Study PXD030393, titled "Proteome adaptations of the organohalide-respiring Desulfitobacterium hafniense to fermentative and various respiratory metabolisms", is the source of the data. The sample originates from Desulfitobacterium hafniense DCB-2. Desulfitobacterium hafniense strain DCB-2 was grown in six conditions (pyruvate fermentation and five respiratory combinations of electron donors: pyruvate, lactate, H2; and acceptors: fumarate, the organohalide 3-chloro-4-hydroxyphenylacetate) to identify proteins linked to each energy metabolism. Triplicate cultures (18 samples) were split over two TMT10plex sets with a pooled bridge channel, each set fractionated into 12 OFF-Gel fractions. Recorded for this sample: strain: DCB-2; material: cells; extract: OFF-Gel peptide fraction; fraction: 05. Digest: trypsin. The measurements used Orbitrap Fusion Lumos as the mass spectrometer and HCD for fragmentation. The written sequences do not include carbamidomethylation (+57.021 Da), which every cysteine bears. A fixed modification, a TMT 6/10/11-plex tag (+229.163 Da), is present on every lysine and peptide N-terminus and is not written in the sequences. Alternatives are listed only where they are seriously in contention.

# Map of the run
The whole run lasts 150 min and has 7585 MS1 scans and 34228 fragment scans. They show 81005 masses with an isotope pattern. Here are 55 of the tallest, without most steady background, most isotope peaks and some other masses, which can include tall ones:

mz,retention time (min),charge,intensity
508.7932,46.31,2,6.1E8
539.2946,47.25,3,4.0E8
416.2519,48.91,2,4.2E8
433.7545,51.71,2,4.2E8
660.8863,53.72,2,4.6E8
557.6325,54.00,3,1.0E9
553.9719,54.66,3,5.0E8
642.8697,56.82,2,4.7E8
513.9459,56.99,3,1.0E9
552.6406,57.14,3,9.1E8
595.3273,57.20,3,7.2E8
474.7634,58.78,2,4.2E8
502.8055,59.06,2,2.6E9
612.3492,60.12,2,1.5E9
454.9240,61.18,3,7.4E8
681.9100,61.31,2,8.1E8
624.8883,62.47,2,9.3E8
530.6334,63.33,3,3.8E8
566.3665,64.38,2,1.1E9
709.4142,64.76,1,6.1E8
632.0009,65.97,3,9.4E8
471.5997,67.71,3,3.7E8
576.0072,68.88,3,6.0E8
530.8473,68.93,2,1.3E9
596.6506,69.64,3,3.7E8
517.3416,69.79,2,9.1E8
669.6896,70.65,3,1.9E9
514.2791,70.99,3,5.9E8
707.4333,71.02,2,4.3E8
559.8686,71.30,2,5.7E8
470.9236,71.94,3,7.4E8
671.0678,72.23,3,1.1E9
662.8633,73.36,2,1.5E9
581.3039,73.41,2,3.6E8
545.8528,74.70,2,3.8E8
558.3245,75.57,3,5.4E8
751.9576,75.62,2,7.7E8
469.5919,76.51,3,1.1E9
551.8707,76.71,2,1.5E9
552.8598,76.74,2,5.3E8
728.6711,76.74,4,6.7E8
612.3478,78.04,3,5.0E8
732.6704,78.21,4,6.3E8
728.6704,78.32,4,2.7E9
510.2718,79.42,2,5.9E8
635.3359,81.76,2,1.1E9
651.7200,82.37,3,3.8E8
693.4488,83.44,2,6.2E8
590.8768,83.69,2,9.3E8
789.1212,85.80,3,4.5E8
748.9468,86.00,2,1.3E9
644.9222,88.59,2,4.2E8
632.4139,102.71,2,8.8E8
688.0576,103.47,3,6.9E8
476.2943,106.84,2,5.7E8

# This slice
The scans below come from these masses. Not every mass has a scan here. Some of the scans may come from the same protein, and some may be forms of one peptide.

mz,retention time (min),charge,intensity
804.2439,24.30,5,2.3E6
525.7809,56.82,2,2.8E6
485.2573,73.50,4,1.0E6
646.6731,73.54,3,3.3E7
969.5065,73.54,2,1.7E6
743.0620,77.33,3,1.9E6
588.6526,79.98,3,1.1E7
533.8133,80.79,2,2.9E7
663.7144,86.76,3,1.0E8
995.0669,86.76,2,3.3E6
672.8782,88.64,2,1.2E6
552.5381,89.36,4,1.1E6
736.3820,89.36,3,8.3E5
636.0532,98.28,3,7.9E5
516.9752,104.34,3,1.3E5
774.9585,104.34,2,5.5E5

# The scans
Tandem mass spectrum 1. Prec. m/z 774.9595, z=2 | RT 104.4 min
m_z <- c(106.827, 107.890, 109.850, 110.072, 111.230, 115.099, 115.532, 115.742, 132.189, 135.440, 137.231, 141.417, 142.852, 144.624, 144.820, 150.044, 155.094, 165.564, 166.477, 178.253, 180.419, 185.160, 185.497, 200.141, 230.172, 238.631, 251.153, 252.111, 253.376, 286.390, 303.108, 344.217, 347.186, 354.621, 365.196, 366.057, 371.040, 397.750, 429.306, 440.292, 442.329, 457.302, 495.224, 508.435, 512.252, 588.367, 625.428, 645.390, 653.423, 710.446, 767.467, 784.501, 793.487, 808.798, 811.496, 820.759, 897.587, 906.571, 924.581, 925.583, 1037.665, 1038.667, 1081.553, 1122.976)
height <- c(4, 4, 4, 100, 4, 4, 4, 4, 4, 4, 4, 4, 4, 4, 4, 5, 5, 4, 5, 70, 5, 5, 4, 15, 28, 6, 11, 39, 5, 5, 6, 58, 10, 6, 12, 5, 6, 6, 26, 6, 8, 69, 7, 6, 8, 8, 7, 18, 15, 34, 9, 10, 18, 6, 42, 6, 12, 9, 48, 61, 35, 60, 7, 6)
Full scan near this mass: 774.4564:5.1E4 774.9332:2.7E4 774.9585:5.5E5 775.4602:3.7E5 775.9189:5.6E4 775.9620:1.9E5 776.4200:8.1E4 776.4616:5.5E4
Best candidate: NIPVGTLLHNIE [confident]
Source protein: Large ribosomal subunit protein uL2 (rplB, B8G1W9)
Fragment annotation:
110.072: imm H
230.172: cleaved tag
251.153: int(LH)
252.111: int(HN)
344.217: b1
365.196: int(LHN)
429.306: a2
457.302: b2
495.224: y4-NH3
512.252: y4
625.428: a4
653.423: b4
710.446: b5
793.487: b6-H2O
811.496: b6
906.571: b7-H2O
924.581: b7
1037.665: b8

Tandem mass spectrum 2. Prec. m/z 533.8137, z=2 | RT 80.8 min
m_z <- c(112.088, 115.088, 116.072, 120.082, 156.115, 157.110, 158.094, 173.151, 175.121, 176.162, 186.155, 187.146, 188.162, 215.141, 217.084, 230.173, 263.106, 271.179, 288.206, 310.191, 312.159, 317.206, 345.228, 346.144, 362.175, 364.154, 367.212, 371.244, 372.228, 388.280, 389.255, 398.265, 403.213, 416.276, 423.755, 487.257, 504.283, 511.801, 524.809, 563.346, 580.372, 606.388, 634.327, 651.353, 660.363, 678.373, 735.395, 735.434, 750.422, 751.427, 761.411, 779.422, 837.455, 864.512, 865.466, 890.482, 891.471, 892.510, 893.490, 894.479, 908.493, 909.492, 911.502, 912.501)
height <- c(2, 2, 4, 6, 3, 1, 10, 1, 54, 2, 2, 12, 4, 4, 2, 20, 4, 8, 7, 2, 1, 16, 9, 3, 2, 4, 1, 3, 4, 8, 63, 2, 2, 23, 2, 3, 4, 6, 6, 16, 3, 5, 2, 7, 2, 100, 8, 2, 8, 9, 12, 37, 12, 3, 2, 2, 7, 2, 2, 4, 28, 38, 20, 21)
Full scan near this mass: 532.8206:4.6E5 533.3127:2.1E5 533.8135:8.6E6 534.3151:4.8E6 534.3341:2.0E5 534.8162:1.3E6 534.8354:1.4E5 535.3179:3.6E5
Best candidate: SVFDTIR [confident]
Source protein: Fructose-1,6-bisphosphatase (Dhaf_4837, B8FZ80)
Fragment annotation:
112.088: imm R-NH3
120.082: imm F
157.110: y1-H2O
158.094: y1-NH3
175.121: y1
187.146: int(TI-CO)
215.141: int(TI)
217.084: int(DT)
230.173: cleaved tag
263.106: int(FD)
271.179: y2-NH3
288.206: y2
317.206: b1
346.144: int(FDT-H2O)
362.175: int(VFD)
364.154: int(FDT)
371.244: y3-H2O
372.228: y3-NH3
388.280: a2
389.255: y3
398.265: b2-H2O
416.276: b2
487.257: y4-NH3
504.283: y4
524.809: precursor-H2O 2+
563.346: b3
634.327: y5-NH3
651.353: y5
660.363: b4-H2O
678.373: b4
750.422: y6
751.427: a5
761.411: b5-H2O
779.422: b5
864.512: a6
892.510: b6

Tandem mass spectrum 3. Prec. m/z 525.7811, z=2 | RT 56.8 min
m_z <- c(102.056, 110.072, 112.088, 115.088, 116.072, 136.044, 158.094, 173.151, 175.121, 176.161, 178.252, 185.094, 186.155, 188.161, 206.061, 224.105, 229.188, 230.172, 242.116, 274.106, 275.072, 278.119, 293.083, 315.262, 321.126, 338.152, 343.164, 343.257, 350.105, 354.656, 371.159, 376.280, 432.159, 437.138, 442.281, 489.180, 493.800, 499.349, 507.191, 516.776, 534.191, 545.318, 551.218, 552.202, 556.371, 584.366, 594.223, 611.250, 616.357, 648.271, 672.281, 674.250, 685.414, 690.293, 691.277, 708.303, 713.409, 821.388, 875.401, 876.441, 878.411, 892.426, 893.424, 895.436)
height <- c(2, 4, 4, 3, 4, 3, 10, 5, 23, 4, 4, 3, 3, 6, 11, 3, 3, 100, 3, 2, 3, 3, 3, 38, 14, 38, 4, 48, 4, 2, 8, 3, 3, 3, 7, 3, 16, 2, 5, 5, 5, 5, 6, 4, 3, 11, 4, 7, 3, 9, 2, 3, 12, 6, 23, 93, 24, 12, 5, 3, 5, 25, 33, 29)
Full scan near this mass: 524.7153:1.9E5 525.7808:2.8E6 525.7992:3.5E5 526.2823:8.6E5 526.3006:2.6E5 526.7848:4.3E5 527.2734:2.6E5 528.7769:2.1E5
Best candidate: LPSGEM(+31.99)R [probable]
Source protein: Large ribosomal subunit protein uL2 (rplB, B8G1W9)
Fragment annotation:
102.056: imm E
112.088: imm R-NH3
158.094: y1-NH3
175.121: y1
185.094: int(PS)
224.105: int(PSG-H2O)
230.172: cleaved tag
242.116: int(PSG)
274.106: int(SGE)
275.072: int(EM(+31.99)-H2O)
293.083: int(EM(+31.99))
315.262: a1
321.126: y2-NH3
338.152: y2
343.257: b1
350.105: int(GEM(+31.99))
354.656: y6 2+
371.159: int(PSGE)
437.138: int(SGEM(+31.99))
499.349: a3
507.191: y4-NH3
516.776: precursor-H2O 2+
534.191: int(PSGEM(+31.99))
556.371: a4
584.366: b4
594.223: y5-NH3
611.250: y5
685.414: a5
690.293: y6-H2O
691.277: y6-NH3
708.303: y6
713.409: b5
876.441: b6

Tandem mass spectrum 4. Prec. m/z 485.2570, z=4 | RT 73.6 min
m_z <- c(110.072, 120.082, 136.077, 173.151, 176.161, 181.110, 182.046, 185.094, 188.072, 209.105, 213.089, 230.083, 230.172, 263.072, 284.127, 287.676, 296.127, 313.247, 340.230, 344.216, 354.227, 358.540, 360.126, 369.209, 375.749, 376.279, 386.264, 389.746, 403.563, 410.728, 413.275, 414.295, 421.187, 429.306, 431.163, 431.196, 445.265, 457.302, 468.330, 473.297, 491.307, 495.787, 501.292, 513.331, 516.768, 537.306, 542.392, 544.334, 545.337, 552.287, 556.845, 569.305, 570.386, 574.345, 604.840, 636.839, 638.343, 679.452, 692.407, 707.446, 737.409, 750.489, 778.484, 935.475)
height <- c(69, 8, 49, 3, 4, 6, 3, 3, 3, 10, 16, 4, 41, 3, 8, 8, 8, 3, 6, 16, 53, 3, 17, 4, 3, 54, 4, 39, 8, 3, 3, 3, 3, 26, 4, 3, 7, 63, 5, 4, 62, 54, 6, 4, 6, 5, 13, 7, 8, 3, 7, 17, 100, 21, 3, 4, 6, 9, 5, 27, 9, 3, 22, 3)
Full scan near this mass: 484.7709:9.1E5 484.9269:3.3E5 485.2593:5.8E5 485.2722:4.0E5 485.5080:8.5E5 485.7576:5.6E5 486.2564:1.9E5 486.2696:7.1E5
Best candidate: GGLLHAPDM(+15.99)YM(+15.99)DK [confident]
Source protein: Fructose-1,6-bisphosphatase (Dhaf_4837, B8FZ80)
Fragment annotation:
110.072: imm H
136.077: imm Y
181.110: int(HA-CO)
185.094: int(PD-CO)
209.105: int(HA)
213.089: int(PD)
230.172: cleaved tag
263.072: int(DM(+15.99))
284.127: int(APD)
344.216: b2
354.227: b5 2+
360.126: int(PDM(+15.99))
376.279: y1
389.746: b6 2+
421.187: int(HAPD)
429.306: a3
431.163: int(APDM(+15.99))
457.302: b3
473.297: y2-H2O
491.307: y2
495.787: b8 2+
542.392: a4
569.305: b9 2+
570.386: b4
574.345: y3-CH4SO
638.343: y3
679.452: a5
707.446: b5
737.409: y4-CH4SO
750.489: a6
778.484: b6

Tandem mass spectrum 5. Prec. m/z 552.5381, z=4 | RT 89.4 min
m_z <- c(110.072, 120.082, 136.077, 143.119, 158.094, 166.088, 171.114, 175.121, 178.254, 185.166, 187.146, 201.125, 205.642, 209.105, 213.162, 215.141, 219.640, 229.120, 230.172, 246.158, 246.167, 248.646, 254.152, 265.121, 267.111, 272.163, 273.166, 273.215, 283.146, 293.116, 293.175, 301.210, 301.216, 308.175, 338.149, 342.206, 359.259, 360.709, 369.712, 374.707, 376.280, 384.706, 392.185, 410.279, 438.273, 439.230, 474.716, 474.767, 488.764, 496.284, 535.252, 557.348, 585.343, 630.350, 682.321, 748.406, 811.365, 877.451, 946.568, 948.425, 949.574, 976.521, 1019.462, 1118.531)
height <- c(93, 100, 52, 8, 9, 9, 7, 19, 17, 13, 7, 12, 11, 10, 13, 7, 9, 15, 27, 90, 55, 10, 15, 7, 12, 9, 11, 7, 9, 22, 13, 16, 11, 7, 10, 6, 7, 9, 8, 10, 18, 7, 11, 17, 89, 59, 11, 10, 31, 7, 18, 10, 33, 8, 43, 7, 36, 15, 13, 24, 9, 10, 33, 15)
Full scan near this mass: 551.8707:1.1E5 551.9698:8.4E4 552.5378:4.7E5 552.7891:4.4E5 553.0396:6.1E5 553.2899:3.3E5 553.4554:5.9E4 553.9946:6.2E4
Best candidate: AHFYEVIVAHEFSSDAR [confident]
Source protein: Bifunctional purine biosynthesis protein PurH (purH, B8FP05)
Fragment annotation:
110.072: imm H
120.082: imm F
136.077: imm Y
143.119: int(VA-CO)
158.094: y1-NH3
171.114: int(VA)
175.121: y1
185.166: int(VI-CO)
201.125: int(EV-CO)
209.105: int(AH)
213.162: int(VI)
219.640: b2 2+
229.120: int(EV)
230.172: cleaved tag
246.158: y2
265.121: int(YE-CO)
267.111: int(HE)
273.215: a1
293.116: int(YE)
293.175: b3 2+
301.210: b1
308.175: int(VAH)
338.149: int(AHE)
342.206: int(EVI)
374.707: b4 2+
392.185: int(YEV)
410.279: a2
438.273: b2
439.230: b5 2+
474.716: y8 2+
488.764: b6 2+
535.252: y5
557.348: a3
585.343: b3
682.321: y6
748.406: b4
811.365: y7
877.451: b5
948.425: y8
976.521: b6
1019.462: y9
1118.531: y10

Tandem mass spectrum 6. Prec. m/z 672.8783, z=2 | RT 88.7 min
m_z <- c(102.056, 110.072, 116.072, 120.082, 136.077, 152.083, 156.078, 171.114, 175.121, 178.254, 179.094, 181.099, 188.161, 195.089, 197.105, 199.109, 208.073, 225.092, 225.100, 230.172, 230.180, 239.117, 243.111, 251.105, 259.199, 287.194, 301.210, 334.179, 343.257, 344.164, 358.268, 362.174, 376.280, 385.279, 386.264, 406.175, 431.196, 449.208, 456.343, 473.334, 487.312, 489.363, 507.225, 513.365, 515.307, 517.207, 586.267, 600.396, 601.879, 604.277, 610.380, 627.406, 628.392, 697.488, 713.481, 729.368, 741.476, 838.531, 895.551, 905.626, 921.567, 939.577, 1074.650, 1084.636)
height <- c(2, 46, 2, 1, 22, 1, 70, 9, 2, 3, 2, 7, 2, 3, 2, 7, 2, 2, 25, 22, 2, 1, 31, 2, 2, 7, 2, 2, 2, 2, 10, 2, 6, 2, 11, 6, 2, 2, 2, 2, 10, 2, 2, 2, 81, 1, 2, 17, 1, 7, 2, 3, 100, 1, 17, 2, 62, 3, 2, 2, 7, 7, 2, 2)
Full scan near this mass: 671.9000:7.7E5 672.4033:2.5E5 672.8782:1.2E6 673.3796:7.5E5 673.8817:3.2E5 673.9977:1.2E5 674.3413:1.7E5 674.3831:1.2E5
Best candidate: GVELIPTYSH [confident]
Source protein: Capsule synthesis protein CapA domain-containing protein (Dhaf_0820, B8FWZ7)
Fragment annotation:
102.056: imm E
110.072: imm H
136.077: imm Y
156.078: y1
171.114: int(PT-CO)
181.099: int(PT-H2O)
199.109: int(PT)
225.100: y2-H2O
230.172: cleaved tag
243.111: y2
251.105: int(YS)
259.199: a1
287.194: b1
344.164: int(PTY-H2O)
358.268: a2
362.174: int(PTY)
386.264: b2
406.175: y3
449.208: int(PTYS)
487.312: a3
507.225: y4
515.307: b3
586.267: y5-H2O
600.396: a4
604.277: y5
610.380: b4-H2O
628.392: b4
713.481: a5
741.476: b5
838.531: b6
921.567: b7-H2O
939.577: b7
1084.636: b8-H2O

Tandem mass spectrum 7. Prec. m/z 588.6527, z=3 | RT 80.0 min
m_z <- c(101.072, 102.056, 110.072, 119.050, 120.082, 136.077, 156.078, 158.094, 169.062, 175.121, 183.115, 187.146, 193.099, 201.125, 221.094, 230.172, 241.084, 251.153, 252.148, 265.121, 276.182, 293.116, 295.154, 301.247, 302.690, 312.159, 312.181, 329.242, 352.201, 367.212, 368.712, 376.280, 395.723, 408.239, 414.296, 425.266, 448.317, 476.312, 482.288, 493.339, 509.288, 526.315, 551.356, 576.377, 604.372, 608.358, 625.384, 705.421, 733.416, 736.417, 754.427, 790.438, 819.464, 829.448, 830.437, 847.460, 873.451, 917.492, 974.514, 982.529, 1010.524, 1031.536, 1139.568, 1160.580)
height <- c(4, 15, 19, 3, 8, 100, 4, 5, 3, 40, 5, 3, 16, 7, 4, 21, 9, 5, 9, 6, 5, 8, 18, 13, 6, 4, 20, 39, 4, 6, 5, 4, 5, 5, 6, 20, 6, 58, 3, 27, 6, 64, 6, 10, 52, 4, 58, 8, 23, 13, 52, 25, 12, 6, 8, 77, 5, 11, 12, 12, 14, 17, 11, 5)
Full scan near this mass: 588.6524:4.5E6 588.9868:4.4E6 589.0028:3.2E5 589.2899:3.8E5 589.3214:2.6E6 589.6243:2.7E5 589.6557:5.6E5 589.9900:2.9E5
Best candidate: VFQEGGYEVTLHR [confident]
Source protein: Diacylglycerol kinase catalytic region (Dhaf_2392, B8FTI7)
Fragment annotation:
101.072: imm Q
102.056: imm E
110.072: imm H
120.082: imm F
136.077: imm Y
158.094: y1-NH3
175.121: y1
183.115: int(VT-H2O)
193.099: int(GY-CO)
201.125: int(VT)
221.094: int(GY)
230.172: cleaved tag
251.153: int(LH)
265.121: int(YE-CO)
293.116: int(YE)
295.154: y2-NH3
301.247: a1
312.181: y2
329.242: b1
352.201: int(TLH)
368.712: y6-H2O 2+
408.239: y3-NH3
425.266: y3
448.317: a2
476.312: b2
509.288: y4-NH3
526.315: y4
576.377: a3
604.372: b3
608.358: y5-NH3
625.384: y5
705.421: a4
733.416: b4
736.417: y6-H2O
754.427: y6
790.438: b5
819.464: a6
829.448: b6-H2O
830.437: b6-NH3
847.460: b6
917.492: y7
974.514: y8
982.529: a7
1010.524: b7
1031.536: y9
1139.568: b8
1160.580: y10

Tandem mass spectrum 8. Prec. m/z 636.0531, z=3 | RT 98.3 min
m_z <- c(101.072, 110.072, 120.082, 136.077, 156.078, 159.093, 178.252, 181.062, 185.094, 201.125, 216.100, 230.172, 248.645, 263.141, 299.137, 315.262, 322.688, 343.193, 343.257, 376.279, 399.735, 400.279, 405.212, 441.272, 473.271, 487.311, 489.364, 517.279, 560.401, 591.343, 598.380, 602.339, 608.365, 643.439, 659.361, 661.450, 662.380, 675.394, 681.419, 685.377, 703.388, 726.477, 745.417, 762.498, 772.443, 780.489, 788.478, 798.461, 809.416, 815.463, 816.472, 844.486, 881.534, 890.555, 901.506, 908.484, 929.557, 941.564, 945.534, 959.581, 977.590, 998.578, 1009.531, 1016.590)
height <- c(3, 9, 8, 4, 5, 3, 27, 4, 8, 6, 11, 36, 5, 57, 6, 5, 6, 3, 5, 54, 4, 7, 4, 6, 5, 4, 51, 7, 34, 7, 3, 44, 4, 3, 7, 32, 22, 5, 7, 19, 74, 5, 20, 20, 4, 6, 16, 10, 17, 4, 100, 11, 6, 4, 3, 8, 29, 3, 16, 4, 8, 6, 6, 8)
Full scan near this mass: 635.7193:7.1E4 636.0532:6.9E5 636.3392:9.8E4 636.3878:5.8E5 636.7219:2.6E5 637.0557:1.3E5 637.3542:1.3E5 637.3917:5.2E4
Best candidate: GISDTLISQTTALK [confident]
Source protein: Capsule synthesis protein CapA domain-containing protein (Dhaf_0820, B8FWZ7)
Fragment annotation:
101.072: imm Q
201.125: int(IS)
216.100: int(SQ)
230.172: cleaved tag
376.279: y1
400.279: b2
487.311: b3
489.364: y2
560.401: y3
602.339: b4
643.439: y4-H2O
661.450: y4
675.394: a5
685.377: b5-H2O
703.388: b5
762.498: y5
788.478: a6
798.461: b6-H2O
816.472: b6
890.555: y6
929.557: b7
959.581: y7-H2O
977.590: y7
998.578: b8-H2O
1016.590: b8

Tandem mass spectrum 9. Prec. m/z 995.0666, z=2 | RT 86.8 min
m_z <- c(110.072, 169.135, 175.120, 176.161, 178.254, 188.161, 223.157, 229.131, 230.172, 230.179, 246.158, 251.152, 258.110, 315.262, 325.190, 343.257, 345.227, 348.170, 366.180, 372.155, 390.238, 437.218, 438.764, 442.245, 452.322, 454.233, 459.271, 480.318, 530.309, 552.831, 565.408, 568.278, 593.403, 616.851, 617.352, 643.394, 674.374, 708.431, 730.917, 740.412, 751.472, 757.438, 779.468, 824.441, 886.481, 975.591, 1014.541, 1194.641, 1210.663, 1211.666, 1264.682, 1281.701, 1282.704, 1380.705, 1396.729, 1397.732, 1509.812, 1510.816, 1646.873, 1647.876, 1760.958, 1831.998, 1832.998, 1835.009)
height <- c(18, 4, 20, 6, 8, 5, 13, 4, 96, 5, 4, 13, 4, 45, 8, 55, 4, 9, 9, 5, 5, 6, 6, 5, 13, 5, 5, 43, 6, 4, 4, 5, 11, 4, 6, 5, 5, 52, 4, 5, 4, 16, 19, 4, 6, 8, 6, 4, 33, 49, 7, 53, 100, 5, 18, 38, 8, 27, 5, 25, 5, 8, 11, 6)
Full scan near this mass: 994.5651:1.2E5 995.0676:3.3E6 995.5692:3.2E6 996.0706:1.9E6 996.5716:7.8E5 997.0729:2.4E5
Best candidate: IHLDAPVQENLANVAR [confident]
Source protein: Fructose-1,6-bisphosphatase (Dhaf_4837, B8FZ80)
Fragment annotation:
110.072: imm H
175.120: y1
223.157: int(HL-CO)
229.131: y2-NH3
230.172: cleaved tag
246.158: y2
251.152: int(HL)
258.110: int(QE)
315.262: a1
325.190: int(PVQ)
343.257: b1
345.227: y3
366.180: int(HLD)
372.155: int(QEN)
437.218: int(HLDA)
442.245: y4-NH3
452.322: a2
454.233: int(PVQE)
459.271: y4
480.318: b2
530.309: y5
565.408: a3
568.278: int(PVQEN)
593.403: b3
616.851: b9 2+
617.352: b9 2+ isotope
643.394: y6
708.431: b4
740.412: y7-NH3
751.472: a5
757.438: y7
779.468: b5
886.481: y8
975.591: b7
1014.541: y9
1210.663: y11
1211.666: y11 isotope
1264.682: y12-NH3
1281.701: y12
1396.729: y13
1509.812: y14
1646.873: y15

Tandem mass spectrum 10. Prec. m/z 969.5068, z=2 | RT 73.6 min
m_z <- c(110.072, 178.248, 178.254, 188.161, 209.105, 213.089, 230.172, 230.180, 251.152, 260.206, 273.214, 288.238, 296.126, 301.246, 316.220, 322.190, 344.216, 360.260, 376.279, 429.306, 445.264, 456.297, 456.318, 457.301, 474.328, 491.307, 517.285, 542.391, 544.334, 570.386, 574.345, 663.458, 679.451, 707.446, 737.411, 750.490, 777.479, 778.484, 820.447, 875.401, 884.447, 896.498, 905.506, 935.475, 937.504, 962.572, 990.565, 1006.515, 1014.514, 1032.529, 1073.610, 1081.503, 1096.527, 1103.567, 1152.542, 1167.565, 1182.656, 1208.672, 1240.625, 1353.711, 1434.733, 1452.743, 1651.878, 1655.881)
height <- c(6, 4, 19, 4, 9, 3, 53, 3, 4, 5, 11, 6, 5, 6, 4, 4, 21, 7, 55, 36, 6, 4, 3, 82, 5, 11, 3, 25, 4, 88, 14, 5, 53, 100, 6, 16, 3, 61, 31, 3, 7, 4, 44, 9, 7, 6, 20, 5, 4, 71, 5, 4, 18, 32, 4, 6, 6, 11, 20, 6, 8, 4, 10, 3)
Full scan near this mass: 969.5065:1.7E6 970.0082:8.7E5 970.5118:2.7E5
The same neutral mass as scan 4, at another charge and at about the same time. Recurring here: scan 4's b2, b3, b4, b5, b6, y1 and y2.
Best candidate: GGLLHAPDM(+15.99)YM(+15.99)DK [confident]
Source protein: Fructose-1,6-bisphosphatase (Dhaf_4837, B8FZ80)
Fragment annotation:
110.072: imm H
209.105: int(HA)
213.089: int(PD)
230.172: cleaved tag
251.152: int(LH)
316.220: a2
322.190: int(LHA)
344.216: b2
376.279: y1
429.306: a3
457.301: b3
491.307: y2
542.391: a4
570.386: b4
574.345: y3-CH4SO
679.451: a5
707.446: b5
737.411: y4-CH4SO
750.490: a6
778.484: b6
884.447: y5-CH4SO
937.504: precursor-CH4SO 2+
962.572: a8
990.565: b8
1073.610: b9-CH4SO
1096.527: y7-CH4SO
1167.565: y8-CH4SO

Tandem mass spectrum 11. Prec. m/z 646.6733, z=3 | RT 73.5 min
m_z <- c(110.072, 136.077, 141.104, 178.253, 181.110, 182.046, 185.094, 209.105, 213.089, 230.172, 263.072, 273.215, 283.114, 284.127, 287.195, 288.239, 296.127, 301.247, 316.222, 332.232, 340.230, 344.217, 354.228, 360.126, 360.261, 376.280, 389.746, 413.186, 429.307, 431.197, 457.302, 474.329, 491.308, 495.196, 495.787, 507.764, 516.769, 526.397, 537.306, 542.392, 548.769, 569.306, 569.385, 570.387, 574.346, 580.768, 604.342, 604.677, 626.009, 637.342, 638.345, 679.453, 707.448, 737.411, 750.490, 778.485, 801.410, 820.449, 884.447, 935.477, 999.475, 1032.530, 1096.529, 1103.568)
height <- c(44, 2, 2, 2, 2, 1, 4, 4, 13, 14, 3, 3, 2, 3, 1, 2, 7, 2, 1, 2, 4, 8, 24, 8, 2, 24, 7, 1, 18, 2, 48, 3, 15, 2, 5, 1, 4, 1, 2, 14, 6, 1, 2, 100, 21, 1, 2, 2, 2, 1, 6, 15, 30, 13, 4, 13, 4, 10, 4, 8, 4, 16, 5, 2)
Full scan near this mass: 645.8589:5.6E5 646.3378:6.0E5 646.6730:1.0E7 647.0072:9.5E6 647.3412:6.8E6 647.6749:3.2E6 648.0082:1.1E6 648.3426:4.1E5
The same neutral mass as scan 4, at another charge and at about the same time. The peaks in common include that scan's b5 2+, b6, b6 2+, b8 2+, b9 2+, y1, y2 and y3.
Best candidate: GGLLHAPDM(+15.99)YM(+15.99)DK [confident]
Source protein: Fructose-1,6-bisphosphatase (Dhaf_4837, B8FZ80)
Fragment annotation:
110.072: imm H
136.077: imm Y
181.110: int(HA-CO)
185.094: int(PD-CO)
209.105: int(HA)
213.089: int(PD)
230.172: cleaved tag
263.072: int(DM(+15.99))
284.127: int(APD)
287.195: b1
316.222: a2
344.217: b2
354.228: b5 2+
360.126: int(PDM(+15.99))
376.280: y1
389.746: b6 2+
429.307: a3
457.302: b3
491.308: y2
495.787: b8 2+
542.392: a4
548.769: y7-CH4SO 2+
569.306: b9 2+
570.387: b4
574.346: y3-CH4SO
580.768: y7 2+
638.345: y3
679.453: a5
707.448: b5
737.411: y4-CH4SO
750.490: a6
778.485: b6
801.410: y4
884.447: y5-CH4SO
999.475: y6-CH4SO
1096.529: y7-CH4SO

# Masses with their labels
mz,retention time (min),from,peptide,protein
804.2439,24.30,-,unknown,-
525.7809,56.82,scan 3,LPSGEM(+31.99)R,rplB
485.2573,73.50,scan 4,GGLLHAPDM(+15.99)YM(+15.99)DK,"Fructose-1,6-bisphosphatase (B8FZ80)"
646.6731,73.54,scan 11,GGLLHAPDM(+15.99)YM(+15.99)DK,"Fructose-1,6-bisphosphatase (B8FZ80)"
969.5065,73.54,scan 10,GGLLHAPDM(+15.99)YM(+15.99)DK,"Fructose-1,6-bisphosphatase (B8FZ80)"
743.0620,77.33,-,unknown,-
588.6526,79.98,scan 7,VFQEGGYEVTLHR,Diacylglycerol kinase catalytic region (B8FTI7)
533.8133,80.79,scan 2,SVFDTIR,"Fructose-1,6-bisphosphatase (B8FZ80)"
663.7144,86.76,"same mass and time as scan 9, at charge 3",IHLDAPVQENLANVAR,"Fructose-1,6-bisphosphatase (B8FZ80)"
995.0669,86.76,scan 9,IHLDAPVQENLANVAR,"Fructose-1,6-bisphosphatase (B8FZ80)"
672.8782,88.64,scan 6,GVELIPTYSH,Capsule synthesis protein CapA domain-containing protein (B8FWZ7)
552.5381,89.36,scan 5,AHFYEVIVAHEFSSDAR,purH
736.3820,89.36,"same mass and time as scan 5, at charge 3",AHFYEVIVAHEFSSDAR,purH
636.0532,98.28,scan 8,GISDTLISQTTALK,Capsule synthesis protein CapA domain-containing protein (B8FWZ7)
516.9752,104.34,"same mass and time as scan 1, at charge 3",NIPVGTLLHNIE,rplB
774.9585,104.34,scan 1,NIPVGTLLHNIE,rplB

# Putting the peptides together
- Scans 1 and 3: 2 peptides of Large ribosomal subunit protein uL2 (rplB, B8G1W9). These scans cover residues 134-145 and 176-182 of its 276 residues.
- Scans 2, 4, 9, 10 and 11: 3 peptides of Fructose-1,6-bisphosphatase (Dhaf_4837, B8FZ80). These scans cover residues 48-54, 116-128 and 139-154 of its 330 residues.
- Scans 6 and 8: 2 peptides of Capsule synthesis protein CapA domain-containing protein (Dhaf_0820, B8FWZ7). These scans cover residues 342-365 of its 429 residues.